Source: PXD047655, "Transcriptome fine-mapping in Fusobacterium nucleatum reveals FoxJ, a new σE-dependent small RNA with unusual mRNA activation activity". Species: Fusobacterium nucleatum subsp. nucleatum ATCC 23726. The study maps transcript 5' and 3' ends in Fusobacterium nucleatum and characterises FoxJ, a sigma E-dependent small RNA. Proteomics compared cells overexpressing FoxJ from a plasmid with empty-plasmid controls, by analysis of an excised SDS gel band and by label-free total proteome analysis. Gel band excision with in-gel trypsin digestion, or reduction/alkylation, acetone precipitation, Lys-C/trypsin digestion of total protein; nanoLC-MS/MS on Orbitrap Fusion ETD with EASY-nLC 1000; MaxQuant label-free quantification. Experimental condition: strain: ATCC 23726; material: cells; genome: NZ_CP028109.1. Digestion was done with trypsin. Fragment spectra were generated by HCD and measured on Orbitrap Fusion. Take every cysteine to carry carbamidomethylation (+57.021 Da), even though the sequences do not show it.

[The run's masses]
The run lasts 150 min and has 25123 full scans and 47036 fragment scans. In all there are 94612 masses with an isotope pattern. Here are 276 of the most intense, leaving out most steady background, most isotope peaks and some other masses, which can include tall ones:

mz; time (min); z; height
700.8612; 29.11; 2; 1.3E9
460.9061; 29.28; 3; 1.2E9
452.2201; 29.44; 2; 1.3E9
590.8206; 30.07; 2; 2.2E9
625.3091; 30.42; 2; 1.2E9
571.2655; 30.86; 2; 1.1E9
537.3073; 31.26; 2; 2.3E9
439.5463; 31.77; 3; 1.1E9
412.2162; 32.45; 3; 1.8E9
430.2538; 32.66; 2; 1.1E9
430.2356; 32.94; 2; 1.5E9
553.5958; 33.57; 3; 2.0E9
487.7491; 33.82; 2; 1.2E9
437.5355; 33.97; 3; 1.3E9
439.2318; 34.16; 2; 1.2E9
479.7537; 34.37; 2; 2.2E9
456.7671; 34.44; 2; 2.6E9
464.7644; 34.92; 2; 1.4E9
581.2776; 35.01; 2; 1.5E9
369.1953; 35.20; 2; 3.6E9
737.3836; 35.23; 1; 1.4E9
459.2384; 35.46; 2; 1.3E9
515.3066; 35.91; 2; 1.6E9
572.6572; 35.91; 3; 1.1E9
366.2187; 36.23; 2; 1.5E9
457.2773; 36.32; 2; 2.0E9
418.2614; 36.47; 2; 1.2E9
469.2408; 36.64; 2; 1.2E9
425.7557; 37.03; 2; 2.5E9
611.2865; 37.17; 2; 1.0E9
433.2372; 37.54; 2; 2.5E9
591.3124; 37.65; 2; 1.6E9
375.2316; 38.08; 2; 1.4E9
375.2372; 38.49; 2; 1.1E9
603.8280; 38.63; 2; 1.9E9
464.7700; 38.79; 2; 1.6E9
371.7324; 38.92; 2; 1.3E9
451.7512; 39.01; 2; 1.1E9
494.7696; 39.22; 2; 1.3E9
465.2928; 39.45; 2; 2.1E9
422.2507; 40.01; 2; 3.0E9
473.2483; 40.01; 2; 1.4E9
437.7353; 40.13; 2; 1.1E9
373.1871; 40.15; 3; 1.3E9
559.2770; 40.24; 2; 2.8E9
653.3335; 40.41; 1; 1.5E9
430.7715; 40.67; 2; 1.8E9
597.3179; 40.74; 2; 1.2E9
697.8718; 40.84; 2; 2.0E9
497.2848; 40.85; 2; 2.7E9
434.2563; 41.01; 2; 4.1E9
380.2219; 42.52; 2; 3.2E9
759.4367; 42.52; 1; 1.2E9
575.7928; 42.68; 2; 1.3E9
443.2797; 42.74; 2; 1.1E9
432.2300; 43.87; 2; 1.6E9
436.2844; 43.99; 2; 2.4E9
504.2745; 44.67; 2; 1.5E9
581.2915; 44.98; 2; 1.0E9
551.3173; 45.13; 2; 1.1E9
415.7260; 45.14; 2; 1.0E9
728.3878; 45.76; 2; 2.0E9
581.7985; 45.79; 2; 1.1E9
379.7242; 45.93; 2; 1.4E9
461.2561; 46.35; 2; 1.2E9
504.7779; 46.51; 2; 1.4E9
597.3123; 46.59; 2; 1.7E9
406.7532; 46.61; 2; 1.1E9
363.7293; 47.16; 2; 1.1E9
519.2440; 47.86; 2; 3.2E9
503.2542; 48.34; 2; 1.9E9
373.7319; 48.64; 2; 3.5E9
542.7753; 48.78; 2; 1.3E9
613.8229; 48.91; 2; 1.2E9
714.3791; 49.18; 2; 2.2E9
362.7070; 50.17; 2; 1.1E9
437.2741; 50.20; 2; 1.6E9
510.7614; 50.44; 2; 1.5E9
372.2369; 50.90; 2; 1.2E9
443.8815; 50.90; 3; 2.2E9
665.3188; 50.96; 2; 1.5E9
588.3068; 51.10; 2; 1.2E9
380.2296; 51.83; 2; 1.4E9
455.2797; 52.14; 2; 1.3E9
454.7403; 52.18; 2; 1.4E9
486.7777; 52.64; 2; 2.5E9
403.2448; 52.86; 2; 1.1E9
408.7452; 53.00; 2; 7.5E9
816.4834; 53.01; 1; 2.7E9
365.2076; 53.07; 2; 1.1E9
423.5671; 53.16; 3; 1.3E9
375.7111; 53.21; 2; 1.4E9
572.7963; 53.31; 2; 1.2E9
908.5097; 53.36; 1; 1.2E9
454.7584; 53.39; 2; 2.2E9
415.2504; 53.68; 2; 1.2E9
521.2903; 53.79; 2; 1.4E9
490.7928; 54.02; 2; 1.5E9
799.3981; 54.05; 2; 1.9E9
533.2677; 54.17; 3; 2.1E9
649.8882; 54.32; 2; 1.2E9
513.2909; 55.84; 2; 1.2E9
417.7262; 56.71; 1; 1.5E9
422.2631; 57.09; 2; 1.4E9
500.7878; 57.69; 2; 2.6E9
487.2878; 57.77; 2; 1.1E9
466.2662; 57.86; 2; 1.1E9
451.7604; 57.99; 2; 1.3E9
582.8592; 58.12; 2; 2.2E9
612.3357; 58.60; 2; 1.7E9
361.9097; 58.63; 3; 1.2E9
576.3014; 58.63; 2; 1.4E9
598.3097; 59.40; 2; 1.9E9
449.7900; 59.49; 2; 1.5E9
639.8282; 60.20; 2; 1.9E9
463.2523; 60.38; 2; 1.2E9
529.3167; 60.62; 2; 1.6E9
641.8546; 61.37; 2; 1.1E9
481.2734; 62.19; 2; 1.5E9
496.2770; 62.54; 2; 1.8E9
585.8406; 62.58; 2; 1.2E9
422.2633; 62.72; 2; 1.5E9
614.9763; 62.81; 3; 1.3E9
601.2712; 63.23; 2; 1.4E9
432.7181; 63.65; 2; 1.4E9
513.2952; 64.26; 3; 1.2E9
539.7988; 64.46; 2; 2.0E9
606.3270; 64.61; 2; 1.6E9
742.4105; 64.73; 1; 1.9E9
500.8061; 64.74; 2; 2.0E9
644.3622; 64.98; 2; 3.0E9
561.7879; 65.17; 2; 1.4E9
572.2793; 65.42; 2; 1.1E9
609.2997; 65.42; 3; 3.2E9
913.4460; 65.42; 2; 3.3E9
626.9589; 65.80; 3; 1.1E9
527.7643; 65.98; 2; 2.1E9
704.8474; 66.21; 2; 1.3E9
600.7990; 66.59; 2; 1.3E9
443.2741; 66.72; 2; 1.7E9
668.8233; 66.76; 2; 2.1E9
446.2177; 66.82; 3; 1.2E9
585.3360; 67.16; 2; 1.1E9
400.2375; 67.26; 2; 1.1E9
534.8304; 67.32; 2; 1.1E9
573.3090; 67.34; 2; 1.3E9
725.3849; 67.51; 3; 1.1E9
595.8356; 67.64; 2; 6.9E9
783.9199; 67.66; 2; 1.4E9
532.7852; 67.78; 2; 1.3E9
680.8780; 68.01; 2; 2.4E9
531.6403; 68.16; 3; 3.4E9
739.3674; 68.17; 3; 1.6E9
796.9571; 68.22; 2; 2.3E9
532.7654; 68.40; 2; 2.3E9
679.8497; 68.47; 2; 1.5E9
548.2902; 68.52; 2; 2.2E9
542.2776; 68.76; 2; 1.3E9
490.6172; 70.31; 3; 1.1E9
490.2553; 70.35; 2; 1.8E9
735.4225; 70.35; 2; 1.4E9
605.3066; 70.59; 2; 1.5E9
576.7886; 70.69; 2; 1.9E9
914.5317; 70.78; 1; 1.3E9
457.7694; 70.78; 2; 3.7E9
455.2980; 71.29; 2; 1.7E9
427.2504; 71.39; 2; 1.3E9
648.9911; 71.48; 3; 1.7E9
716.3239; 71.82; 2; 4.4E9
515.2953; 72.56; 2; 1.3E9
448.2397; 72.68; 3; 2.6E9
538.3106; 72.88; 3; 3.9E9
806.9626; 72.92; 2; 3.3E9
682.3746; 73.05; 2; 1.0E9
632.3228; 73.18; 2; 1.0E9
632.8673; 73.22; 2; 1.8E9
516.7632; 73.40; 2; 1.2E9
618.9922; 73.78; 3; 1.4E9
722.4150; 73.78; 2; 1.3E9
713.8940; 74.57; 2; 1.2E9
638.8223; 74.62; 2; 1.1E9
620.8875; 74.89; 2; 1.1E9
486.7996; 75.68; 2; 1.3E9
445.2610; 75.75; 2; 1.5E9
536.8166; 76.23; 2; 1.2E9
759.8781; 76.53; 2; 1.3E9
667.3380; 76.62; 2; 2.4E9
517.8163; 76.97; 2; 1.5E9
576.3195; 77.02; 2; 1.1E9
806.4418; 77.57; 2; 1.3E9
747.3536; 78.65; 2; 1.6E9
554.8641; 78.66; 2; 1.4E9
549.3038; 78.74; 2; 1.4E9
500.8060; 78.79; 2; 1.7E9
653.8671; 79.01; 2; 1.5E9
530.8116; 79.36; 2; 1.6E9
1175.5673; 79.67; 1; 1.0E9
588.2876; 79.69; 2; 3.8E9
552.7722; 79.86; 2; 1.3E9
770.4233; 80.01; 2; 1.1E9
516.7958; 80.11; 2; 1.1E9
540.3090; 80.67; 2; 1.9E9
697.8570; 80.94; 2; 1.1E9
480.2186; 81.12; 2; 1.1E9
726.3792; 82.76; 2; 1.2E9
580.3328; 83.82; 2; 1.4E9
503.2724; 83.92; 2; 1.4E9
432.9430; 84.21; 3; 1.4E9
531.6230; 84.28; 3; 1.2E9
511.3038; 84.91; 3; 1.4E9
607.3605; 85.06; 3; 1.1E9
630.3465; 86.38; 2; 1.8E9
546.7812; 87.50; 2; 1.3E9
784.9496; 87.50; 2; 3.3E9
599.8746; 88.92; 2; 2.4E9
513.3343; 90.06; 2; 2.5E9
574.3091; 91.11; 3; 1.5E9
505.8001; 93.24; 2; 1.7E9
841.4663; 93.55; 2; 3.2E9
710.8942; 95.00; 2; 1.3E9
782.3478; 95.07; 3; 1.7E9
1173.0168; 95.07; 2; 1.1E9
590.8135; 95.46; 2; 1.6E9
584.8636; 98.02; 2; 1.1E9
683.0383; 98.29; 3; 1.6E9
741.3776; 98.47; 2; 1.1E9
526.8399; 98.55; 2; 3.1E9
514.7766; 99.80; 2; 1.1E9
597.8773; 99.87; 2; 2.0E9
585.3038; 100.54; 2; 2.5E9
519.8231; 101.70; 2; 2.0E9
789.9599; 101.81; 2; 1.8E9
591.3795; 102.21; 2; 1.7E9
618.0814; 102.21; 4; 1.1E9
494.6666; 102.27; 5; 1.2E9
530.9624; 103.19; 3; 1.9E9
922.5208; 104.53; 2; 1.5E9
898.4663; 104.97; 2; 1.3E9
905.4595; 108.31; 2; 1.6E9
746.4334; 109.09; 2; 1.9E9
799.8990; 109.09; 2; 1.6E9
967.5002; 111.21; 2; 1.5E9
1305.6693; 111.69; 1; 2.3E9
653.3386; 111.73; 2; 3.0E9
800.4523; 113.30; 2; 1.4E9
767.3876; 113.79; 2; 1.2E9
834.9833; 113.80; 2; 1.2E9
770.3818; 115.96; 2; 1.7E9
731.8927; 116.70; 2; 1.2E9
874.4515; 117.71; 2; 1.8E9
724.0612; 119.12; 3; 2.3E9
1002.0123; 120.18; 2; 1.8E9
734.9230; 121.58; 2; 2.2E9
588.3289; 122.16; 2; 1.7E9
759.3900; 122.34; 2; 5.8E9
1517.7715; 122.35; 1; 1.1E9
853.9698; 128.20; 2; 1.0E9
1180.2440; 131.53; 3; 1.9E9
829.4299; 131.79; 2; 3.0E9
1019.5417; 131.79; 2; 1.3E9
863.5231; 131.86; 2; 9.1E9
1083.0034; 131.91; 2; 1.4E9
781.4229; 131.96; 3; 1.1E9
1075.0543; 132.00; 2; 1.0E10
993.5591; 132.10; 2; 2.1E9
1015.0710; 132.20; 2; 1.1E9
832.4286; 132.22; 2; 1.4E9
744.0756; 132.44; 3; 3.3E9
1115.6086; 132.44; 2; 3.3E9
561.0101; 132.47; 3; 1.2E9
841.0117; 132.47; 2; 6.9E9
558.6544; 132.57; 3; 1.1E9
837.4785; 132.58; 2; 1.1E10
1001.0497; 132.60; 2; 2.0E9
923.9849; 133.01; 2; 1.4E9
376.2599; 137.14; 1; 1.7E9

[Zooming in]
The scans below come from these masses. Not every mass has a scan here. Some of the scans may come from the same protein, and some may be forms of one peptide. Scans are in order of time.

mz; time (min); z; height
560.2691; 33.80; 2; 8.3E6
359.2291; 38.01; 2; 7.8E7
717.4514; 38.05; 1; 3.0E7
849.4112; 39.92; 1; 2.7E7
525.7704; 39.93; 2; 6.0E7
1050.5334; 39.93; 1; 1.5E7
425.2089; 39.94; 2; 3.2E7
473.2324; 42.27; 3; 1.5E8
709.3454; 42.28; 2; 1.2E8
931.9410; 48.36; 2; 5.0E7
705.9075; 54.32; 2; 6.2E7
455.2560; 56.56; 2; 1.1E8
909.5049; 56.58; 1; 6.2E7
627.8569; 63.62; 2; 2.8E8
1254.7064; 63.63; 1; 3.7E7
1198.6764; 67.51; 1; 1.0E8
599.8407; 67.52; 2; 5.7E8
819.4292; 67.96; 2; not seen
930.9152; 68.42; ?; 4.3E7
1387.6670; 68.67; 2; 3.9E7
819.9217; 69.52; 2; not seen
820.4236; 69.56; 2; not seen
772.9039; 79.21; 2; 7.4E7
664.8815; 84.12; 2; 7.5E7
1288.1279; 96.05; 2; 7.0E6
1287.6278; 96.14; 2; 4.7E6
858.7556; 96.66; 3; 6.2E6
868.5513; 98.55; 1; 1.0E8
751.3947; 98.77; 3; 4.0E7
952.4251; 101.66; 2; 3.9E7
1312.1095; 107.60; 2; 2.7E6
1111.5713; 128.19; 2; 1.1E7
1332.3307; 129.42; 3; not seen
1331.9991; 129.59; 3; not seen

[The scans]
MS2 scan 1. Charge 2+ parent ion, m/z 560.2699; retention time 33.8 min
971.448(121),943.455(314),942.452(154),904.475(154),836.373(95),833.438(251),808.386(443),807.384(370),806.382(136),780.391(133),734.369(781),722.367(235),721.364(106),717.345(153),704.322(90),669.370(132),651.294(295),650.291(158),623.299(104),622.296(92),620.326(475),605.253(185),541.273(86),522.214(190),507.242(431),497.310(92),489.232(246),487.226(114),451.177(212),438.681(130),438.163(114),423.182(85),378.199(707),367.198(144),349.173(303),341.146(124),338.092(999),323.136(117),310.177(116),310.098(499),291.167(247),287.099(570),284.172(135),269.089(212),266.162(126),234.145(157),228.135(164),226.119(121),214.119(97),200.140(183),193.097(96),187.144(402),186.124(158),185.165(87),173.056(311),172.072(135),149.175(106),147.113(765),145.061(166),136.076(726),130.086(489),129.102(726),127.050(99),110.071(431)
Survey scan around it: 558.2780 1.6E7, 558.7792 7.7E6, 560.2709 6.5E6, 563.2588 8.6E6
Call: N[Deamidated]GNVNLESGSK
Conf.: very likely
Alternative assignments: NGN[Deamidated]VNLESGSK (long shot)
From: Autotransporter beta-domain protein (HMPREF0397_1159, D5RD74)
What each peak is under the best match: 129.102 = y1-H2O, 130.086 = y1-NH3, 145.061 = a2, 147.113 = y1, 173.056 = b2, 234.145 = y2, 269.089 = b3-H2O, 287.099 = b3, 291.167 = y3, 378.199 = y4, 489.232 = y5-H2O, 507.242 = y5, 620.326 = y6, 717.345 = y7-NH3, 734.369 = y7, 833.438 = y8

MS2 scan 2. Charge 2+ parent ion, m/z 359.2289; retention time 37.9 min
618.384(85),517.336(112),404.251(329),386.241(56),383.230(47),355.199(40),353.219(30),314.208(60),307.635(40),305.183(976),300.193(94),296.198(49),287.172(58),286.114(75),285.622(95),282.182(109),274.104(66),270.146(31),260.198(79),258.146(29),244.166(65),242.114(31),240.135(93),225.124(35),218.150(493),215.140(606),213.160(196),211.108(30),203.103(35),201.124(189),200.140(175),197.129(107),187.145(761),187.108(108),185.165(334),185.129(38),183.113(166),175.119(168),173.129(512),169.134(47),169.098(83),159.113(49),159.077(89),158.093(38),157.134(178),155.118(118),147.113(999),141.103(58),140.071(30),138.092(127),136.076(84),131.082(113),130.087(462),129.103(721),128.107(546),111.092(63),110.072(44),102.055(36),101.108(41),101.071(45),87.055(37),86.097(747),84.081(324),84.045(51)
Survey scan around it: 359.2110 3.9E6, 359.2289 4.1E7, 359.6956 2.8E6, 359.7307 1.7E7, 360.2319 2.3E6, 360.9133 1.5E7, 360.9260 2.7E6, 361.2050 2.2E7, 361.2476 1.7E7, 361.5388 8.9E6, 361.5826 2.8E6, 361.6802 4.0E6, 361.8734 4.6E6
Call: VTLVSAK
Conf.: very likely
Alternative assignments: n/a
From: Autotransporter beta-domain protein (HMPREF0397_1159, D5RD74)
What each peak is: 84.081 = imm. K-NH3, 86.097 = imm. L/I, 101.108 = imm. K, 129.103 = y1-H2O, 130.087 = y1-NH3, 131.082 = internal-SA-CO, 147.113 = y1, 159.077 = internal-SA, 159.113 = internal-VS-CO, 169.098 = internal-VS-H2O, 173.129 = a2, 183.113 = b2-H2O, 185.165 = internal-LV-CO, 187.108 = internal-VS, 187.145 = internal-TL-CO, 197.129 = internal-TL-H2O, 200.140 = y2-H2O, 201.124 = b2, 213.160 = internal-LV, 215.140 = internal-TL, 218.150 = y2, 240.135 = internal-VSA-H2O, 258.146 = internal-VSA, 282.182 = internal-LVS-H2O, 287.172 = y3-H2O, 296.198 = b3-H2O, 300.193 = internal-LVS, 305.183 = y3, 314.208 = b3, 386.241 = y4-H2O, 404.251 = y4, 517.336 = y5, 618.384 = y6

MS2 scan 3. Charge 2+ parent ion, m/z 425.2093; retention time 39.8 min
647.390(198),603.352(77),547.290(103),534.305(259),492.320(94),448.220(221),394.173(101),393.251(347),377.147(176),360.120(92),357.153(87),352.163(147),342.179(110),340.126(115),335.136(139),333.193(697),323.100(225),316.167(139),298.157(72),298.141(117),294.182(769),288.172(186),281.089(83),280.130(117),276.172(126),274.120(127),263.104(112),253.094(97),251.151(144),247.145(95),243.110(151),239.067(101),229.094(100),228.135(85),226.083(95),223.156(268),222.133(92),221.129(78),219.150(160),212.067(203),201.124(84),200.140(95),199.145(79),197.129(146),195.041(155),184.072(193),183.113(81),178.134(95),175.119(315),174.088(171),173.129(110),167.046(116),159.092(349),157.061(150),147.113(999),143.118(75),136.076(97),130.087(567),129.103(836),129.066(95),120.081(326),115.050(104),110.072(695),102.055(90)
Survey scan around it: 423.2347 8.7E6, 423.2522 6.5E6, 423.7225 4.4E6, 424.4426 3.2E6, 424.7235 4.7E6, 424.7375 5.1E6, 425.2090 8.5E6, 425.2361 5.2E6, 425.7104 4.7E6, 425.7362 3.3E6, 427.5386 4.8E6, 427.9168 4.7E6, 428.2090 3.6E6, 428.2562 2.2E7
Call: NSTVDWK
Conf.: near certain
Alternative assignments: n/a
From: Autotransporter beta-domain protein (HMPREF0397_1159, D5RD74)
What each peak is: 129.103 = y1-H2O, 130.087 = y1-NH3, 147.113 = y1, 159.092 = imm. W, 174.088 = a2, 184.072 = b2-H2O, 316.167 = y2-NH3, 333.193 = y2, 448.220 = y3, 547.290 = y4

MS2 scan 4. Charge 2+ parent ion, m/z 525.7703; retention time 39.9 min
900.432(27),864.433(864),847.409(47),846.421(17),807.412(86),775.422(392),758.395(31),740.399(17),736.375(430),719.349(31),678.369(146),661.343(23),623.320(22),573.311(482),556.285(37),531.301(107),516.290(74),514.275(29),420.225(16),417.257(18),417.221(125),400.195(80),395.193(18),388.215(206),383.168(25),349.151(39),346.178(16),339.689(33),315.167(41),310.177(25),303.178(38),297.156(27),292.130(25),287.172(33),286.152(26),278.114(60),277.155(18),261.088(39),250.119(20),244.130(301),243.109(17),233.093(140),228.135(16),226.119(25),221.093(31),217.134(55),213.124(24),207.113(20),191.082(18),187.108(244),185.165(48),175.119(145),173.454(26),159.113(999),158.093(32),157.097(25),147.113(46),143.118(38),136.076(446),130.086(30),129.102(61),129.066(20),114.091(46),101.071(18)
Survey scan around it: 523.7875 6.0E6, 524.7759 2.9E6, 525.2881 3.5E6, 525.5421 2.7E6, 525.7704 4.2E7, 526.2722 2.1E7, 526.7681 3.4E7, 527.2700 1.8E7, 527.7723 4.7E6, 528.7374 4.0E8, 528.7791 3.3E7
Call: SVGAYGVNGAR
Conf.: near certain
Alternative assignments: n/a
From: Autotransporter beta-domain protein (HMPREF0397_1159, D5RD74)
What each peak is: 101.071 = internal-GA-CO, 129.066 = internal-GA, 129.102 = internal-VG-CO, 136.076 = imm. Y, 157.097 = internal-VG, 158.093 = y1-NH3, 159.113 = a2, 175.119 = y1, 187.108 = b2, 221.093 = internal-YG, 226.119 = b3-H2O, 228.135 = internal-VGA, 243.109 = internal-NGA, 244.130 = b3, 286.152 = y3-NH3, 287.172 = a4, 292.130 = internal-GAY, 297.156 = b4-H2O, 303.178 = y3, 315.167 = b4, 349.151 = internal-GAYG, 400.195 = y4-NH3, 417.221 = y4, 516.290 = y5, 556.285 = y6-NH3, 573.311 = y6, 719.349 = y7-NH3, 736.375 = y7, 807.412 = y8, 847.409 = y9-NH3, 864.433 = y9

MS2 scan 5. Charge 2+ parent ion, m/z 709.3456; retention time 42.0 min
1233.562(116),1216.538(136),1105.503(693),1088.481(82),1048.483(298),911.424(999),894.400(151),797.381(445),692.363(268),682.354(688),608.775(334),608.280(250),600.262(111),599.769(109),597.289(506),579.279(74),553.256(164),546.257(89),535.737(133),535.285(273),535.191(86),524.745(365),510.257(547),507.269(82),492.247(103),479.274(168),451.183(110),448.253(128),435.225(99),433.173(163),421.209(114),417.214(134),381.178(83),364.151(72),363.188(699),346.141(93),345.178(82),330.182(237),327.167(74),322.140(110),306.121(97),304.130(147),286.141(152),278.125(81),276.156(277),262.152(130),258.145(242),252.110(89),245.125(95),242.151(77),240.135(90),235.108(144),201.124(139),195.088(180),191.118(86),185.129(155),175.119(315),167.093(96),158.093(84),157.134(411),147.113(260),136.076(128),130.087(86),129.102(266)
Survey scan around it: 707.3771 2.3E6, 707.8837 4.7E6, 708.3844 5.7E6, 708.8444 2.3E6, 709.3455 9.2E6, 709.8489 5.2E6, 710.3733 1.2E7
Call: ALQGHNDFSSVSR
Conf.: near certain
Alternative assignments: n/a
From: Autotransporter beta-domain protein (HMPREF0397_1159, D5RD74)
What each peak is: 157.134 = a2, 158.093 = y1-NH3, 167.093 = internal-GH-CO, 175.119 = y1, 185.129 = b2, 195.088 = internal-GH, 235.108 = internal-FS, 242.151 = internal-LQ, 245.125 = y2-NH3, 252.110 = internal-HN, 262.152 = y2, 304.130 = internal-FSS-H2O, 322.140 = internal-FSS, 421.209 = internal-FSSV, 448.253 = y4, 479.274 = a5, 507.269 = b5, 524.745 = y9++, 535.285 = y5, 553.256 = y10++, 608.280 = y11-H2O++, 608.775 = y11-NH3++, 682.354 = y6, 797.381 = y7, 894.400 = y8-NH3, 911.424 = y8, 1048.483 = y9, 1088.481 = y10-NH3, 1105.503 = y10, 1216.538 = y11-NH3, 1233.562 = y11

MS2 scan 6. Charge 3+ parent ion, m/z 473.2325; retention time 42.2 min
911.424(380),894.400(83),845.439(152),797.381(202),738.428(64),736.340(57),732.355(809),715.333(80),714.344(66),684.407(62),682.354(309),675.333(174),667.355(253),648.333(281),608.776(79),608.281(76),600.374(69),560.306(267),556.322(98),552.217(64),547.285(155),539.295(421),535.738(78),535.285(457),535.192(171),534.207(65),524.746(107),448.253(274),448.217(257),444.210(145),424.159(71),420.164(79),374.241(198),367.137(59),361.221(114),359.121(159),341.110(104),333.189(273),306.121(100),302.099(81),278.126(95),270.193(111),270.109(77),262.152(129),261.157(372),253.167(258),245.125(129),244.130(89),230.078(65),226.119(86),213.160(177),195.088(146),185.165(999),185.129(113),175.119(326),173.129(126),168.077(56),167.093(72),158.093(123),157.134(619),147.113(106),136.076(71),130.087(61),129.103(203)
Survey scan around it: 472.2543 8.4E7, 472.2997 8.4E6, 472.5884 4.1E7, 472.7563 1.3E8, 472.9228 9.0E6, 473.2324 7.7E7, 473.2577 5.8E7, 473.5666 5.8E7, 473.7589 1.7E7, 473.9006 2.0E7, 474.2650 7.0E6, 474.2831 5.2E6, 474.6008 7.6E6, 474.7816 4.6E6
Same neutral mass as scan 5, in a different charge state and at about the same time. Recurring here: that scan's y1, y2, y4, y5, y6, y7, y8 and y9++.
Call: ALQGHNDFSSVSR
Conf.: near certain
Alternative assignments: n/a
From: Autotransporter beta-domain protein (HMPREF0397_1159, D5RD74)
What each peak is: 157.134 = a2, 158.093 = y1-NH3, 175.119 = y1, 185.129 = b2, 245.125 = y2-NH3, 262.152 = y2, 361.221 = y3, 367.137 = internal-HND, 424.159 = internal-GHND, 448.253 = y4, 524.746 = y9++, 535.285 = y5, 608.281 = y11-H2O++, 608.776 = y11-NH3++, 682.354 = y6, 736.340 = b7, 797.381 = y7, 894.400 = y8-NH3, 911.424 = y8
Likely interfering peptide: LRPGDQVTVDSAR (3+), giving 270.193 = b2, 333.189 = y3, 448.217 = y4, 539.295 = b5, 547.285 = y5, 648.333 = y6, 667.355 = b6

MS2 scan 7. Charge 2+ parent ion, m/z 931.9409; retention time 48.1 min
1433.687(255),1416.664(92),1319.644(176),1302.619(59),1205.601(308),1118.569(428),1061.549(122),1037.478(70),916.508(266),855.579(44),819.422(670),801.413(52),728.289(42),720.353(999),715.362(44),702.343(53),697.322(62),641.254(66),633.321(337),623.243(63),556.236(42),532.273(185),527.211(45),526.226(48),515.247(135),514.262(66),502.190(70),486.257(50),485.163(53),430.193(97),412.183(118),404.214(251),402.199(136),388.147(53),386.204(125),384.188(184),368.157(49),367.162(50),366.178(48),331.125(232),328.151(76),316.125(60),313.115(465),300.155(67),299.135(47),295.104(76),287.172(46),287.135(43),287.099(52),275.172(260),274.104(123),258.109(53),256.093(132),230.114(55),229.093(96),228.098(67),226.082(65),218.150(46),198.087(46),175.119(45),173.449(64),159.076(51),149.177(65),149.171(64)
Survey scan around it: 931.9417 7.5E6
Call: DGTGVNNSGEIVSTQEGAK
Conf.: near certain
Alternative assignments: n/a
From: Autotransporter beta-domain protein (HMPREF0397_1159, D5RD74)
What each peak is: 159.076 = internal-GT, 218.150 = y2, 229.093 = internal-NN, 230.114 = internal-TQ, 256.093 = b3-H2O, 258.109 = internal-QE, 274.104 = b3, 275.172 = y3, 300.155 = internal-GEI, 313.115 = b4-H2O, 316.125 = internal-NNS, 331.125 = b4, 386.204 = y4-H2O, 388.147 = internal-NSGE, 402.199 = a5, 404.214 = y4, 412.183 = b5-H2O, 430.193 = b5, 514.262 = y5-H2O, 515.247 = y5-NH3, 526.226 = b6-H2O, 527.211 = b6-NH3, 532.273 = y5, 633.321 = y6, 641.254 = b7-NH3, 702.343 = y7-H2O, 720.353 = y7, 728.289 = b8-NH3, 801.413 = y8-H2O, 819.422 = y8, 1061.549 = y10, 1118.569 = y11, 1205.601 = y12, 1302.619 = y13-NH3, 1319.644 = y13, 1416.664 = y14-NH3, 1433.687 = y14

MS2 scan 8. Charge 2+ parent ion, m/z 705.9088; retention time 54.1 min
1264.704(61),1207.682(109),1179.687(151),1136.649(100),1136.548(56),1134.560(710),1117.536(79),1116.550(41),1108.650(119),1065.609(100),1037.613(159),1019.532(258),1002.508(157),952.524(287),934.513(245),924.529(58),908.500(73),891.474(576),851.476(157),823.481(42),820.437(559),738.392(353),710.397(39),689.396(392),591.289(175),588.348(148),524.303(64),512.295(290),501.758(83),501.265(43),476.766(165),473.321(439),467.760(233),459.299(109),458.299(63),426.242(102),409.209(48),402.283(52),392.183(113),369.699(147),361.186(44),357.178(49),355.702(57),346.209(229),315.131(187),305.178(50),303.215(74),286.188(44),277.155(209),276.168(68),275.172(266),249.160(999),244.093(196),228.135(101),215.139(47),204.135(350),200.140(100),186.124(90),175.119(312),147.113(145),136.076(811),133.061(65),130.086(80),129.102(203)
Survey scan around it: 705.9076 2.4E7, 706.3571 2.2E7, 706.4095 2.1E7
Call: RAVANPELTIAAGK
Conf.: near certain
Alternative assignments: n/a
From: Autotransporter beta-domain protein (HMPREF0397_1159, D5RD74)
What each peak is: 129.102 = y1-H2O, 130.086 = y1-NH3, 147.113 = y1, 186.124 = y2-H2O, 204.135 = y2, 275.172 = y3, 346.209 = y4, 361.186 = b7-NH3++, 369.699 = b7++, 426.242 = b8++, 459.299 = y5, 467.760 = b9-H2O++, 476.766 = b9++, 512.295 = b5, 524.303 = b10-H2O++, 710.397 = a7, 738.392 = b7, 823.481 = a8, 851.476 = b8, 924.529 = a9, 934.513 = b9-H2O, 952.524 = b9, 1037.613 = a10, 1065.609 = b10, 1108.650 = a11, 1136.649 = b11, 1179.687 = a12, 1207.682 = b12, 1264.704 = b13
Likely interfering peptide: YIDQAMTDAVKR (2+), giving 175.119 = y1, 277.155 = b2, 303.215 = y2, 392.183 = b3, 402.283 = y3, 473.321 = y4, 588.348 = y5, 689.396 = y6, 820.437 = y7, 891.474 = y8, 1019.532 = y9, 1134.560 = y10

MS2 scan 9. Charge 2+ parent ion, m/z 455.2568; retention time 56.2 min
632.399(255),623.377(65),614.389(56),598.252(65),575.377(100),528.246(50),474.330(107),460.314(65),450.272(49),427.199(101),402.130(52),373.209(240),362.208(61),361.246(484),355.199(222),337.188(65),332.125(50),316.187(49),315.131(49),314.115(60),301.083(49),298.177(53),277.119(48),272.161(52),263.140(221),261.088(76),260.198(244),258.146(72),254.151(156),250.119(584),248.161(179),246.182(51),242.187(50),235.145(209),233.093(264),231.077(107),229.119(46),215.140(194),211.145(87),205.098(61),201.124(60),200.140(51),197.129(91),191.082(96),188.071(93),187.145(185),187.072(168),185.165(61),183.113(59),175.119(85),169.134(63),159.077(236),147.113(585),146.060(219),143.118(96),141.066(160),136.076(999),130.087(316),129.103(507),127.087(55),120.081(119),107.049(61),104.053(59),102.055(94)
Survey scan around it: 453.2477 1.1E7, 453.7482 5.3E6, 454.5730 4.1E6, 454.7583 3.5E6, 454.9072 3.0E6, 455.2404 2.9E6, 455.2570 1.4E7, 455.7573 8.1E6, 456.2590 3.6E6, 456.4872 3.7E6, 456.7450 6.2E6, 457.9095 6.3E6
Call: NYGTITLK
Conf.: near certain
Alternative assignments: n/a
From: Autotransporter beta-domain protein (HMPREF0397_1159, D5RD74)
What each peak is: 129.103 = y1-H2O, 130.087 = y1-NH3, 136.076 = imm. Y, 147.113 = y1, 242.187 = y2-H2O, 250.119 = a2, 254.151 = internal-GTI-H2O, 260.198 = y2, 261.088 = b2-NH3, 272.161 = internal-GTI, 298.177 = internal-TIT-H2O, 316.187 = internal-TIT, 361.246 = y3, 373.209 = internal-GTIT, 474.330 = y4, 575.377 = y5, 614.389 = y6-H2O, 632.399 = y6

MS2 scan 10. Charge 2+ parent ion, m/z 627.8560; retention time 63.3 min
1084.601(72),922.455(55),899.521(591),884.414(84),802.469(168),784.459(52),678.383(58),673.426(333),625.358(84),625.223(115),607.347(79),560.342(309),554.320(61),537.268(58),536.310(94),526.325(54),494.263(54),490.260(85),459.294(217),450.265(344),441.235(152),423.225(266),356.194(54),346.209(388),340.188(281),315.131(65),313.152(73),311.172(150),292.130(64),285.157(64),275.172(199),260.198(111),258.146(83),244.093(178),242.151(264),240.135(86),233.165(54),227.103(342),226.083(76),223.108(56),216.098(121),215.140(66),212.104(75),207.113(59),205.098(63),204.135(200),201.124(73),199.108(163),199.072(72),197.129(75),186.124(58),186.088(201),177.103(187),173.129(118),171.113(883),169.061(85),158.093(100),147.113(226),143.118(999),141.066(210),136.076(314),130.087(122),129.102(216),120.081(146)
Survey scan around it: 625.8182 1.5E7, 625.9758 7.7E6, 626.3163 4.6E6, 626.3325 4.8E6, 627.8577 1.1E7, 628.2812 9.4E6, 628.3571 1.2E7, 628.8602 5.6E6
Against scan 8, the neutral mass is about 156.11 Da lighter. Recurring here: that scan's y1, y2, y3, y4 and y5. Shifted by that mass: that scan's b5 to 356.194 (b4 here).
Call: AVANPELTIAAGK
Conf.: near certain
Alternative assignments: n/a
From: Autotransporter beta-domain protein (HMPREF0397_1159, D5RD74)
What each peak is: 129.102 = y1-H2O, 130.087 = y1-NH3, 143.118 = a2, 147.113 = y1, 158.093 = internal-AN-CO, 171.113 = b2, 186.088 = internal-AN, 186.124 = y2-H2O, 197.129 = internal-LT-H2O, 199.108 = internal-PE-CO, 204.135 = y2, 212.104 = internal-NP, 215.140 = internal-LT, 227.103 = internal-PE, 242.151 = b3, 258.146 = y3-NH3, 275.172 = y3, 285.157 = internal-VAN, 340.188 = internal-PEL, 346.209 = y4, 356.194 = b4, 441.235 = internal-PELT, 450.265 = y9++, 459.294 = y5, 554.320 = internal-PELTI, 560.342 = y6, 625.358 = internal-PELTIA, 673.426 = y7, 784.459 = y8-H2O, 802.469 = y8, 899.521 = y9, 1084.601 = y11

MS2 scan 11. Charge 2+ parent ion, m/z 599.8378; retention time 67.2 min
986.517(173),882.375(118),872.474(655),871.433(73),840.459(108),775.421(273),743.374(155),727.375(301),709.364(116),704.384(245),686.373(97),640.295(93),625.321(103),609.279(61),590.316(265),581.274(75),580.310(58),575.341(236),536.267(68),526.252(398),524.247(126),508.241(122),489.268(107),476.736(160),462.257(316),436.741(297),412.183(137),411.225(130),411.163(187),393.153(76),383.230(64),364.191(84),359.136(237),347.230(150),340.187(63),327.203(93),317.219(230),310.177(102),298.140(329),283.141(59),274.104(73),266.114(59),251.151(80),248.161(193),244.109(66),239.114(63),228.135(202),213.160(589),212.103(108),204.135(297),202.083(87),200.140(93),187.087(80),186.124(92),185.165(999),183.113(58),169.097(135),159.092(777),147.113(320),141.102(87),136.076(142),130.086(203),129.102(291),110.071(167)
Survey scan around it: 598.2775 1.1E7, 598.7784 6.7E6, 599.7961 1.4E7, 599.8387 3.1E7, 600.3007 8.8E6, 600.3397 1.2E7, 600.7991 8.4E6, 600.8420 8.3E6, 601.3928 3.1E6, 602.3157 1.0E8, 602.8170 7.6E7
Call: VLNPAEIDVTK
Conf.: near certain
Alternative assignments: n/a
From: Autotransporter beta-domain protein (HMPREF0397_1159, D5RD74)
What each peak is: 129.102 = y1-H2O, 130.086 = y1-NH3, 141.102 = internal-PA-CO, 147.113 = y1, 169.097 = internal-PA, 185.165 = a2, 200.140 = internal-LN-CO, 212.103 = internal-NP, 213.160 = b2, 228.135 = internal-LN, 248.161 = y2, 283.141 = internal-NPA, 298.140 = internal-PAE, 310.177 = b3-NH3, 327.203 = b3, 347.230 = y3, 411.225 = internal-PAEI, 412.183 = internal-NPAE, 436.741 = y8++, 462.257 = y4, 526.252 = internal-PAEID, 575.341 = y5, 625.321 = internal-PAEIDV, 686.373 = y6-H2O, 704.384 = y6, 775.421 = y7, 872.474 = y8, 986.517 = y9

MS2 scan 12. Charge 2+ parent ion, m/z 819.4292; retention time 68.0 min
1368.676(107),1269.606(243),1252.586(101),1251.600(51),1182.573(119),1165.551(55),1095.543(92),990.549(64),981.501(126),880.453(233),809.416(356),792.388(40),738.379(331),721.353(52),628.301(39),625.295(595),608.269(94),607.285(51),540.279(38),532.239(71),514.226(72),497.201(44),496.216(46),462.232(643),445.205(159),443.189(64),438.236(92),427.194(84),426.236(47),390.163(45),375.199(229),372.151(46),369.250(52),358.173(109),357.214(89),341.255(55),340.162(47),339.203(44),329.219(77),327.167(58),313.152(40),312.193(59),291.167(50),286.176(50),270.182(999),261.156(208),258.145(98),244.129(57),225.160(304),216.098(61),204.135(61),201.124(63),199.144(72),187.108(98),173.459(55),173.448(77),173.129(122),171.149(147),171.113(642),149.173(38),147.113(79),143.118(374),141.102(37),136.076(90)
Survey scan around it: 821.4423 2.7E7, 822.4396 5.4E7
Call: GLVVSSNTAALYSNGGK
Conf.: near certain
Alternative assignments: n/a
From: Autotransporter beta-domain protein (HMPREF0397_1159, D5RD74)
What each peak is: 136.076 = imm. Y, 143.118 = a2, 147.113 = y1, 171.113 = b2, 171.149 = internal-VV-CO, 187.108 = y2-NH3, 199.144 = internal-VV, 204.135 = y2, 216.098 = internal-NT, 244.129 = y3-NH3, 261.156 = y3, 270.182 = b3, 286.176 = internal-VVS, 341.255 = a4, 357.214 = internal-TAAL, 358.173 = y4-NH3, 369.250 = b4, 375.199 = y4, 390.163 = internal-SSNT, 445.205 = y5-NH3, 462.232 = y5, 607.285 = y6-H2O, 608.269 = y6-NH3, 625.295 = y6, 721.353 = y7-NH3, 738.379 = y7, 792.388 = y8-NH3, 809.416 = y8, 880.453 = y9, 981.501 = y10, 1095.543 = y11, 1165.551 = y12-NH3, 1182.573 = y12, 1251.600 = y13-H2O, 1252.586 = y13-NH3, 1269.606 = y13, 1368.676 = y14

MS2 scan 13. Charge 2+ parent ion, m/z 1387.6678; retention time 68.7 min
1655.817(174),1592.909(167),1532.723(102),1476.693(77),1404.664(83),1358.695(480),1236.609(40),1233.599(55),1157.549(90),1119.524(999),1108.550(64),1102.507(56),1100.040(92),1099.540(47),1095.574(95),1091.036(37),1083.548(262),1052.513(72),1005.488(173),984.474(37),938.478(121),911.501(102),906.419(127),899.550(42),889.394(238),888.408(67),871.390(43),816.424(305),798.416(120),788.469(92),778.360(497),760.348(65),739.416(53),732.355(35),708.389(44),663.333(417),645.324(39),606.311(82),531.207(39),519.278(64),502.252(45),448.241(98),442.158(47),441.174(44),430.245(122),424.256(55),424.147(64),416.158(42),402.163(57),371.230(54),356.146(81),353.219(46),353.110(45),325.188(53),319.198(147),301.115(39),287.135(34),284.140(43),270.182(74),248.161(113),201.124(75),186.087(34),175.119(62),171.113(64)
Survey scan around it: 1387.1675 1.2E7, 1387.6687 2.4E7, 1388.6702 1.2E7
Call: GIVTANDGQGTNLGAGNIDVQN[Deamidated]GSAEATK as its M+1 isotope
Conf.: very likely
Alternative assignments: n/a
From: Autotransporter beta-domain protein (HMPREF0397_1159, D5RD74)
What each peak is: 171.113 = b2, 186.087 = internal-GAG, 248.161 = y2, 270.182 = b3, 287.135 = internal-TAN, 301.115 = internal-AND, 319.198 = y3, 353.219 = b4-H2O, 371.230 = b4, 402.163 = internal-TAND, 424.256 = b5-H2O, 448.241 = y4, 502.252 = y5-NH3, 519.278 = y5, 606.311 = y6, 645.324 = y7-H2O, 663.333 = y7, 760.348 = y8-H2O, 778.360 = y8, 888.408 = y9-H2O, 889.394 = y9-NH3, 906.419 = y9, 1005.488 = y10, 1102.507 = y11-H2O, 1233.599 = y12, 1404.664 = y14, 1532.723 = y16

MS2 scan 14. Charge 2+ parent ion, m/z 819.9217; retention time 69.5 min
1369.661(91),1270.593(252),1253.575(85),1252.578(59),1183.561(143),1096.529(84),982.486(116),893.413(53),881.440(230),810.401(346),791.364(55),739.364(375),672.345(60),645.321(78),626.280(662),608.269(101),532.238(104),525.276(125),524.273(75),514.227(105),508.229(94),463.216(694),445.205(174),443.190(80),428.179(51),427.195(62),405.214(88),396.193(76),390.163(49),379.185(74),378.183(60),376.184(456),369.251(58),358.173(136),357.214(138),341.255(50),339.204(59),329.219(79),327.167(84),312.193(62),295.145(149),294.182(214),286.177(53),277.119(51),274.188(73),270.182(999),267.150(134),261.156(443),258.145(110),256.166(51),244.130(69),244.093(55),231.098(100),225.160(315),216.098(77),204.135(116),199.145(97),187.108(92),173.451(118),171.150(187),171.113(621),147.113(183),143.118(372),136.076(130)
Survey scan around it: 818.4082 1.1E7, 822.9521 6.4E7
Compared with scan 12, the neutral mass is about 0.98 Da heavier. The peaks in common include that scan's b2, b3, b4, y1, y2 and y3. Shifted by that mass: that scan's y4 to 376.184, y5 to 463.216, y6 to 626.280, y7 to 739.364, y8 to 810.401.
Call: GLVVSSNTAALYSN[Deamidated]GGK
Conf.: near certain
Alternative assignments: n/a
From: Autotransporter beta-domain protein (HMPREF0397_1159, D5RD74)
What each peak is: 136.076 = imm. Y, 143.118 = a2, 147.113 = y1, 171.113 = b2, 171.150 = internal-VV-CO, 187.108 = y2-NH3, 199.145 = internal-VV, 204.135 = y2, 216.098 = internal-NT, 244.130 = y3-NH3, 256.166 = internal-AAL, 261.156 = y3, 270.182 = b3, 286.177 = internal-VVS, 341.255 = a4, 357.214 = internal-TAAL, 358.173 = y4-H2O, 369.251 = b4, 376.184 = y4, 390.163 = internal-SSNT, 445.205 = y5-H2O, 463.216 = y5, 608.269 = y6-H2O, 626.280 = y6, 739.364 = y7, 810.401 = y8, 881.440 = y9, 982.486 = y10, 1096.529 = y11, 1183.561 = y12, 1252.578 = y13-H2O, 1253.575 = y13-NH3, 1270.593 = y13, 1369.661 = y14

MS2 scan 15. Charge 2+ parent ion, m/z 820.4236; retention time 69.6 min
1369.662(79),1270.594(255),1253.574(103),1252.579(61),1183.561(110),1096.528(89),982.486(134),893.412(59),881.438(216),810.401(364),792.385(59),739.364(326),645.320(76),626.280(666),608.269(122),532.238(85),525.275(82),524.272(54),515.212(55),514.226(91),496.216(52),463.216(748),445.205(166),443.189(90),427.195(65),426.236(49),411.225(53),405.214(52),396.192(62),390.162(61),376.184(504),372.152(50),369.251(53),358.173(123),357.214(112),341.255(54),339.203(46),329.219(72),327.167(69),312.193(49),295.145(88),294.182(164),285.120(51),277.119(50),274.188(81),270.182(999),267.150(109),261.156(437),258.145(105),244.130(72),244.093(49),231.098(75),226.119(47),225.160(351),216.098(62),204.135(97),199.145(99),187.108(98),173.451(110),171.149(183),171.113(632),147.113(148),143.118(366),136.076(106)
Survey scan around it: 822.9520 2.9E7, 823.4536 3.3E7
Call: GLVVSSNTAALYSN[Deamidated]GGK as its M+1 isotope
Conf.: toss-up
Alternative assignments: n/a
From: Autotransporter beta-domain protein (HMPREF0397_1159, D5RD74), if the peptide is right
What each peak is: 136.076 = imm. Y, 143.118 = a2, 147.113 = y1, 171.113 = b2, 171.149 = internal-VV-CO, 187.108 = y2-NH3, 199.145 = internal-VV, 204.135 = y2, 216.098 = internal-NT, 244.130 = y3-NH3, 261.156 = y3, 270.182 = b3, 341.255 = a4, 357.214 = internal-TAAL, 358.173 = y4-H2O, 369.251 = b4, 376.184 = y4, 390.162 = internal-SSNT, 445.205 = y5-H2O, 463.216 = y5, 608.269 = y6-H2O, 626.280 = y6, 739.364 = y7, 792.385 = y8-H2O, 810.401 = y8, 881.438 = y9, 982.486 = y10, 1096.528 = y11, 1183.561 = y12, 1252.579 = y13-H2O, 1253.574 = y13-NH3, 1270.594 = y13, 1369.662 = y14

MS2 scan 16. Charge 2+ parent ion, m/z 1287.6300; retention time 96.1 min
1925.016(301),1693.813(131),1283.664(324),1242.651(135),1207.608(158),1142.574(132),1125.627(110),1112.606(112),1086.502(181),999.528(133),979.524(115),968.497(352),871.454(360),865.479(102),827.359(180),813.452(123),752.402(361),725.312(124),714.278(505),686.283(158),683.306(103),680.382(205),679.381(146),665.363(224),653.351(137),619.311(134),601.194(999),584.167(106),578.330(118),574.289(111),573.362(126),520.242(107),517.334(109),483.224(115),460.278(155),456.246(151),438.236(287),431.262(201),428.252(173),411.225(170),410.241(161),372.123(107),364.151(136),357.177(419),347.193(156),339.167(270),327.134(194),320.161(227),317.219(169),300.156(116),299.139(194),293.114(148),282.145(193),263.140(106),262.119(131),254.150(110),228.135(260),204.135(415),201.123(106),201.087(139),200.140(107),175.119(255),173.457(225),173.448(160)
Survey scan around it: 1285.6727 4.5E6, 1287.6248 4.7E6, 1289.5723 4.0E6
Call: EAVGVYYVGN[Deamidated]GGTVNNNLSSFNIGK
Conf.: very likely
Alternative assignments: n/a
From: Autotransporter beta-domain protein (HMPREF0397_1159, D5RD74)
What each peak is: 201.087 = b2, 204.135 = y2, 228.135 = internal-AVG, 282.145 = b3-H2O, 300.156 = b3, 317.219 = y3, 320.161 = internal-GVY, 339.167 = b4-H2O, 357.177 = b4, 428.252 = a5, 431.262 = y4, 438.236 = b5-H2O, 456.246 = b5, 483.224 = internal-GVYY, 578.330 = y5, 619.311 = b6, 665.363 = y6, 752.402 = y7, 865.479 = y8, 979.524 = y9, 1207.608 = y11, 1693.813 = y17

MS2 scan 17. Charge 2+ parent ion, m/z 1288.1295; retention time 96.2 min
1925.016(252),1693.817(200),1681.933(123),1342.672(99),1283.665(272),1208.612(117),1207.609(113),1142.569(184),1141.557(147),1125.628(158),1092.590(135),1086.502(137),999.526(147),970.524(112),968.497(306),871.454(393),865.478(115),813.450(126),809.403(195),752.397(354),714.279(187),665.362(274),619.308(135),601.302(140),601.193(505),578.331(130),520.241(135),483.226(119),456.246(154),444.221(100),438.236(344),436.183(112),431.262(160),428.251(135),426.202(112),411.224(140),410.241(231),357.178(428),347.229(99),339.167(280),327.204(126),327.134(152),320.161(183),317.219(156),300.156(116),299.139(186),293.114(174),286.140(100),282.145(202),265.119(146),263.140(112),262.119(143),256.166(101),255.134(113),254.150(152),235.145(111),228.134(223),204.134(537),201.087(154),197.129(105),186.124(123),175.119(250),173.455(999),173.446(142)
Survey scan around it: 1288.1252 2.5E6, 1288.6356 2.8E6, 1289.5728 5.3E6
Call: EAVGVYYVGN[Deamidated]GGTVNNNLSSFNIGK as its M+1 isotope
Conf.: likely
Alternative assignments: n/a
From: Autotransporter beta-domain protein (HMPREF0397_1159, D5RD74), if the peptide is right
What each peak is: 186.124 = y2-H2O, 201.087 = b2, 204.134 = y2, 228.134 = internal-AVG, 256.166 = internal-VGV, 282.145 = b3-H2O, 300.156 = b3, 317.219 = y3, 320.161 = internal-GVY, 327.204 = internal-AVGV, 339.167 = b4-H2O, 357.178 = b4, 426.202 = internal-VYY, 428.251 = a5, 431.262 = y4, 436.183 = internal-SSFN, 438.236 = b5-H2O, 456.246 = b5, 483.226 = internal-GVYY, 578.331 = y5, 601.302 = b6-H2O, 619.308 = b6, 665.362 = y6, 752.397 = y7, 865.478 = y8, 1207.609 = y11, 1208.612 = y11 13C, 1693.817 = y17

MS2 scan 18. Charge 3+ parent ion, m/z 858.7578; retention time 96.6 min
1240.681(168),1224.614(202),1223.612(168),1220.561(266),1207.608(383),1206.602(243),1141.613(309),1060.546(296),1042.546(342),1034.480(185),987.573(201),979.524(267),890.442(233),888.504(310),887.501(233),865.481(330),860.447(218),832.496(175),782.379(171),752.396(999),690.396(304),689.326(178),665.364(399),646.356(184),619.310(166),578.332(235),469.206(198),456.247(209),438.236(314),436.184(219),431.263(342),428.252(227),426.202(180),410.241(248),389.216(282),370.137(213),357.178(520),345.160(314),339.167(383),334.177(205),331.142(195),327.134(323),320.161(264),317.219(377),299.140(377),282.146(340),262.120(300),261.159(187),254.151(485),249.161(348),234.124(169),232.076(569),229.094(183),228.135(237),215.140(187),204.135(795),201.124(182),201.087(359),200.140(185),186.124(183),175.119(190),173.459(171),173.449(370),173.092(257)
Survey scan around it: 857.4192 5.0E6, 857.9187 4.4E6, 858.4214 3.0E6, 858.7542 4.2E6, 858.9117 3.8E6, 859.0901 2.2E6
The same neutral mass as scan 16, at another charge and at about the same time. The peaks in common include that scan's y3, y4, y5, y6, y7, y8, y9 and y11.
Call: EAVGVYYVGN[Deamidated]GGTVNNNLSSFNIGK
Conf.: toss-up
Alternative assignments: EAVGVYYVGNGGTVNNNLSSFNIGK as its M+1 isotope (long shot)
From: Autotransporter beta-domain protein (HMPREF0397_1159, D5RD74)
What each peak is under the best match: 173.092 = a2, 186.124 = y2-H2O, 201.087 = b2, 204.135 = y2, 228.135 = internal-AVG, 282.146 = b3-H2O, 317.219 = y3, 320.161 = internal-GVY, 339.167 = b4-H2O, 357.178 = b4, 426.202 = internal-VYY, 428.252 = a5, 431.263 = y4, 436.184 = internal-SSFN, 438.236 = b5-H2O, 456.247 = b5, 578.332 = y5, 619.310 = b6, 665.364 = y6, 752.396 = y7, 782.379 = b7, 865.481 = y8, 979.524 = y9, 1207.608 = y11

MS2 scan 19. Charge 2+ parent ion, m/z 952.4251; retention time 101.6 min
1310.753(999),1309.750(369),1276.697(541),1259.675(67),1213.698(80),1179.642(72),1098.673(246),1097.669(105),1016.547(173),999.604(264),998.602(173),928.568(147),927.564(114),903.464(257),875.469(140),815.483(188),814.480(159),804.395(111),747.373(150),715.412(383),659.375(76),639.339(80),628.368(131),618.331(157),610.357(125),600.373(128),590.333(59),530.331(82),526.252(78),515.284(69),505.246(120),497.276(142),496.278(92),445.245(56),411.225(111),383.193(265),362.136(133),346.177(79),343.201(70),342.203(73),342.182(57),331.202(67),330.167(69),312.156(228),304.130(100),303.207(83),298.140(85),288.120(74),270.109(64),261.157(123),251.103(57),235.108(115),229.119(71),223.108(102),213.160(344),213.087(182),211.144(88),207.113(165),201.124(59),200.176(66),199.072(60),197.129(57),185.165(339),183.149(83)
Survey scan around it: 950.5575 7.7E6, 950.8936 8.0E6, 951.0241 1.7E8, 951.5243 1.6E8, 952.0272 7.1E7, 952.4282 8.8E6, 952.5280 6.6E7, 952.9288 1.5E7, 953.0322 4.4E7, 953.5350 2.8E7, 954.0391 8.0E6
Call: SFSYFSMDNSVLTYDK
Conf.: toss-up
Alternative assignments: n/a
From: Autotransporter beta-domain protein (HMPREF0397_1159, D5RD74), if the peptide is right
What each peak is: 207.113 = a2, 235.108 = b2, 304.130 = b3-H2O, 526.252 = y4, 639.339 = y5
Likely interfering peptide: LVESYPDVAIVPIVSSGR (2+), giving 213.160 = b2, 342.203 = b3, 715.412 = y7, 814.480 = y8, 927.564 = y9, 998.602 = y10, 1097.669 = y11, 1309.750 = y13

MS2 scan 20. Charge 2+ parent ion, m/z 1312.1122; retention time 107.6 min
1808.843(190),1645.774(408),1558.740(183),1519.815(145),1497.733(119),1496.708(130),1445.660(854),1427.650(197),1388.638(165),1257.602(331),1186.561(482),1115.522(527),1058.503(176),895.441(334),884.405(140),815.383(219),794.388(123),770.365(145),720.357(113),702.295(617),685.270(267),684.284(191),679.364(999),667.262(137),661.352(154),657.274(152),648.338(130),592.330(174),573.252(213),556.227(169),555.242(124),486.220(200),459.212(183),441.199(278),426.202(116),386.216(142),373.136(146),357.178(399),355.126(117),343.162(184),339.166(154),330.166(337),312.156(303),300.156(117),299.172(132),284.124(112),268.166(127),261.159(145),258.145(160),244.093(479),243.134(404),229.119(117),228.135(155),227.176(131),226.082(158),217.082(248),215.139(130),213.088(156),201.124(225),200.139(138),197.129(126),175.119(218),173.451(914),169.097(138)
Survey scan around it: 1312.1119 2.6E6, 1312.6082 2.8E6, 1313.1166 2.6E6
Call: TDLENELYSIGMAAGYTDSK[Methyl]DTSK
Conf.: likely
Alternative assignments: TDLENELYSIGMAAGYTDSKD[Methyl]TSK (long shot); TDLENELYSIGMAAGYTDSKDTSK[Methyl] (long shot)
From: Autotransporter beta-domain protein (HMPREF0397_1159, D5RD74)
What each peak is under the best match: 201.124 = internal-SI, 215.139 = internal-LE-CO, 217.082 = b2, 226.082 = internal-EN-H2O, 229.119 = internal-DL, 243.134 = internal-LE, 244.093 = internal-EN, 258.145 = internal-K[Methyl]D, 312.156 = b3-H2O, 330.166 = b3, 339.166 = internal-LEN-H2O, 355.126 = internal-ENE-H2O, 357.178 = internal-LEN, 373.136 = internal-ENE, 441.199 = b4-H2O, 459.212 = b4, 486.220 = internal-LENE, 555.242 = b5-H2O, 556.227 = b5-NH3, 573.252 = b5, 592.330 = y5, 661.352 = y6-H2O, 679.364 = y6, 684.284 = b6-H2O, 685.270 = b6-NH3, 702.295 = b6, 794.388 = y7, 815.383 = b7, 895.441 = y8, 1058.503 = y9, 1115.522 = y10, 1186.561 = y11, 1257.602 = y12, 1388.638 = y13, 1427.650 = y14-H2O, 1445.660 = y14, 1558.740 = y15, 1645.774 = y16, 1808.843 = y17

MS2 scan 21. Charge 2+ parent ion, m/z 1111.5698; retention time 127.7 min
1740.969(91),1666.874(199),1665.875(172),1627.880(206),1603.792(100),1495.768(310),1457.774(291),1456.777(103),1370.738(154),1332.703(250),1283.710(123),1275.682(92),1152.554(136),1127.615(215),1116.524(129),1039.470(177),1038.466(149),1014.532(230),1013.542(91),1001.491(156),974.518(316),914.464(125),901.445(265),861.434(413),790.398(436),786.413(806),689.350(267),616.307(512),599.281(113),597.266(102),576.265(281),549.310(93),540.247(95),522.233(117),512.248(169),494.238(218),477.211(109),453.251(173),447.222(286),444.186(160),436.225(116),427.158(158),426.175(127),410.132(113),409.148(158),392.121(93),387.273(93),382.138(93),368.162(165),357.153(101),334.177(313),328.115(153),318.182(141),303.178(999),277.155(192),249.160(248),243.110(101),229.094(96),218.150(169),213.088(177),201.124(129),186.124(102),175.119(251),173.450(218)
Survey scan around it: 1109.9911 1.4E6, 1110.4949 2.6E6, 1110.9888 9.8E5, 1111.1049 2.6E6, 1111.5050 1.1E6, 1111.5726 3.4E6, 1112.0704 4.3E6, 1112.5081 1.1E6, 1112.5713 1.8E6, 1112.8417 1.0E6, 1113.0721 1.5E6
Call: AGNNSIGIYGSTILATIENDAK
Conf.: near certain
Alternative assignments: n/a
From: Autotransporter beta-domain protein (HMPREF0397_1159, D5RD74)
What each peak is: 201.124 = y2-NH3, 218.150 = y2, 243.110 = b3, 334.177 = internal-GIY, 357.153 = b4, 426.175 = b5-H2O, 427.158 = b5-NH3, 444.186 = b5, 447.222 = y4, 540.247 = b6-NH3, 576.265 = y5, 597.266 = b7-NH3, 689.350 = y6, 790.398 = y7, 861.434 = y8, 974.518 = y9, 1275.682 = y12, 1332.703 = y13, 1495.768 = y14, 1665.875 = y16, 1666.874 = y16 13C

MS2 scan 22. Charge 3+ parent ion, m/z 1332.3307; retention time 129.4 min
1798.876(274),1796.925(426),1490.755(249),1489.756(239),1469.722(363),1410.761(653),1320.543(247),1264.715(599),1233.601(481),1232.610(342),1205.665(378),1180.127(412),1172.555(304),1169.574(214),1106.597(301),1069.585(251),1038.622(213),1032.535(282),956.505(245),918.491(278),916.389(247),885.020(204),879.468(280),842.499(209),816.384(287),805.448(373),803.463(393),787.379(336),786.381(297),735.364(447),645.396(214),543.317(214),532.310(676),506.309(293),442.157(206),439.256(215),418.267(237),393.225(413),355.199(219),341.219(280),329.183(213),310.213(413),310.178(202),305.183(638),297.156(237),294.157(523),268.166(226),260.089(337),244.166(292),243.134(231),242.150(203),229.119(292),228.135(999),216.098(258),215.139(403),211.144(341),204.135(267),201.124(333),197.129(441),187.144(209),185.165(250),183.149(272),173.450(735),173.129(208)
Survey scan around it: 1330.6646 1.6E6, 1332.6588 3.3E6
Call: VGHVINTGTINVGFDNSIGMYASGVGSIAENDGTINITGK as its M+2 isotope
Conf.: very likely
Alternative assignments: n/a
From: Autotransporter beta-domain protein (HMPREF0397_1159, D5RD74)
What each peak is: 201.124 = y4-NH3++, 204.135 = y2, 216.098 = internal-ASG, 294.157 = b3, 305.183 = y3, 329.183 = internal-INT, 341.219 = internal-INI, 393.225 = b4, 418.267 = y4, 506.309 = b5, 532.310 = y5, 645.396 = y6, 803.463 = y8, 879.468 = b9, 918.491 = y9, 1032.535 = y10, 1106.597 = b11, 1169.574 = y24-NH3++, 1205.665 = b12, 1232.610 = y12, 1489.756 = y15, 1490.755 = y15 13C

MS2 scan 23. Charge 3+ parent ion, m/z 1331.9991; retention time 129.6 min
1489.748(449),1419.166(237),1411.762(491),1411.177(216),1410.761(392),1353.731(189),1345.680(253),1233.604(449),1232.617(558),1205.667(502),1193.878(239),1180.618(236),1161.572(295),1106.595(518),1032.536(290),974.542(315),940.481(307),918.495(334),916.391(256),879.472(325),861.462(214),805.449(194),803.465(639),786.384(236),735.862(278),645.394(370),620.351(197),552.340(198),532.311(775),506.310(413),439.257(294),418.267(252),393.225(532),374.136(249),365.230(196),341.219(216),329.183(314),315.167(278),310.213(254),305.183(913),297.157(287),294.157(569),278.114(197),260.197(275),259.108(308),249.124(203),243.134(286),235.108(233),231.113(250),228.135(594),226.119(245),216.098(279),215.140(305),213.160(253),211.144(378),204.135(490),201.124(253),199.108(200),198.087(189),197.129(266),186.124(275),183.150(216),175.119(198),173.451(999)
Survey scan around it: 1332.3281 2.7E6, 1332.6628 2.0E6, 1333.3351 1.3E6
Call: VGHVINTGTINVGFDNSIGMYASGVGSIAENDGTINITGK as its M+1 isotope
Conf.: very likely
Alternative assignments: n/a
From: Autotransporter beta-domain protein (HMPREF0397_1159, D5RD74)
What each peak is: 186.124 = y2-H2O, 197.129 = internal-TI-H2O, 198.087 = internal-NT-H2O, 201.124 = y4-NH3++, 204.135 = y2, 213.160 = internal-VI, 215.140 = internal-TI, 216.098 = internal-NT, 228.135 = internal-IN, 235.108 = internal-YA, 294.157 = b3, 297.157 = internal-NSI-H2O, 305.183 = y3, 315.167 = internal-NSI, 329.183 = internal-INT, 341.219 = internal-INI, 365.230 = a4, 393.225 = b4, 418.267 = y4, 506.310 = b5, 532.311 = y5, 620.351 = b6, 645.394 = y6, 803.465 = y8, 861.462 = b9-H2O, 879.472 = b9, 918.495 = y9, 974.542 = b10-H2O, 1032.536 = y10, 1106.595 = b11, 1161.572 = y11, 1205.667 = b12, 1232.617 = y12, 1489.748 = y15

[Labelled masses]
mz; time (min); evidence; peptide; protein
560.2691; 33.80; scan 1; N[Deamidated]GNVNLESGSK (site uncertain); Autotransporter beta-domain protein (D5RD74)
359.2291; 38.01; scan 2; VTLVSAK; Autotransporter beta-domain protein (D5RD74)
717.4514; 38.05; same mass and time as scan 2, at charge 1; VTLVSAK; Autotransporter beta-domain protein (D5RD74)
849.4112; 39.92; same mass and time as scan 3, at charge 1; NSTVDWK; Autotransporter beta-domain protein (D5RD74)
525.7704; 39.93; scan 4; SVGAYGVNGAR; Autotransporter beta-domain protein (D5RD74)
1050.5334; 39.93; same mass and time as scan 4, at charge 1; SVGAYGVNGAR; Autotransporter beta-domain protein (D5RD74)
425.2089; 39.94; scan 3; NSTVDWK; Autotransporter beta-domain protein (D5RD74)
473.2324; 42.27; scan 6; ALQGHNDFSSVSR; Autotransporter beta-domain protein (D5RD74)
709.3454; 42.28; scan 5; ALQGHNDFSSVSR; Autotransporter beta-domain protein (D5RD74)
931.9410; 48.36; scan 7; DGTGVNNSGEIVSTQEGAK; Autotransporter beta-domain protein (D5RD74)
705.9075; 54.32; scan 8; RAVANPELTIAAGK; Autotransporter beta-domain protein (D5RD74)
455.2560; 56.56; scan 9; NYGTITLK; Autotransporter beta-domain protein (D5RD74)
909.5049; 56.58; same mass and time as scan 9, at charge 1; NYGTITLK; Autotransporter beta-domain protein (D5RD74)
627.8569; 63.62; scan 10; AVANPELTIAAGK; Autotransporter beta-domain protein (D5RD74)
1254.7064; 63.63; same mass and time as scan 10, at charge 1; AVANPELTIAAGK; Autotransporter beta-domain protein (D5RD74)
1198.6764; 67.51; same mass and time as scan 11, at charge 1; VLNPAEIDVTK; Autotransporter beta-domain protein (D5RD74)
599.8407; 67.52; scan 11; VLNPAEIDVTK; Autotransporter beta-domain protein (D5RD74)
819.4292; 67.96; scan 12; GLVVSSNTAALYSNGGK; Autotransporter beta-domain protein (D5RD74)
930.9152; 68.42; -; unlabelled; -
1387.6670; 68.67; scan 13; GIVTANDGQGTNLGAGNIDVQN[Deamidated]GSAEATK as its M+1 isotope; Autotransporter beta-domain protein (D5RD74)
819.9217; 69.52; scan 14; GLVVSSNTAALYSN[Deamidated]GGK; Autotransporter beta-domain protein (D5RD74)
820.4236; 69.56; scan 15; GLVVSSNTAALYSN[Deamidated]GGK as its M+1 isotope (uncertain); Autotransporter beta-domain protein (D5RD74), if the peptide is right
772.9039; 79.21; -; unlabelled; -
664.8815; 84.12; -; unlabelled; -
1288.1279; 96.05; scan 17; EAVGVYYVGN[Deamidated]GGTVNNNLSSFNIGK as its M+1 isotope (uncertain); Autotransporter beta-domain protein (D5RD74), if the peptide is right
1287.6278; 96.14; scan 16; EAVGVYYVGN[Deamidated]GGTVNNNLSSFNIGK; Autotransporter beta-domain protein (D5RD74)
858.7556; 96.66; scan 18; EAVGVYYVGN[Deamidated]GGTVNNNLSSFNIGK (uncertain); Autotransporter beta-domain protein (D5RD74)
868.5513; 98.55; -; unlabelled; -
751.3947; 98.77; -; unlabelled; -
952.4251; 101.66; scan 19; SFSYFSMDNSVLTYDK (uncertain); Autotransporter beta-domain protein (D5RD74), if the peptide is right
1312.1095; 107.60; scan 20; TDLENELYSIGMAAGYTDSK[Methyl]DTSK (site uncertain); Autotransporter beta-domain protein (D5RD74)
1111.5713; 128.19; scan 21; AGNNSIGIYGSTILATIENDAK; Autotransporter beta-domain protein (D5RD74)
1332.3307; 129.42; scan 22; VGHVINTGTINVGFDNSIGMYASGVGSIAENDGTINITGK as its M+2 isotope; Autotransporter beta-domain protein (D5RD74)
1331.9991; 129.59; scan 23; VGHVINTGTINVGFDNSIGMYASGVGSIAENDGTINITGK as its M+1 isotope; Autotransporter beta-domain protein (D5RD74)

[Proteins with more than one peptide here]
- Scans 1, 2, 3, 4, 5, 6, 7, 8, 9, 10, 11, 12, 13, 14, 16, 18, 20, 21, 22 and 23: 16 peptides of Autotransporter beta-domain protein (HMPREF0397_1159, D5RD74). These scans cover residues 1255-1268, 1287-1300, 1309-1319, 1363-1398, 1456-1477, 1491-1501, 1513-1537, 1641-1664, 1667-1706, 1750-1757, 1763-1791, 1827-1837 and 1855-1867 of its 2336 residues. Scans 15, 17 and 19 may belong here too.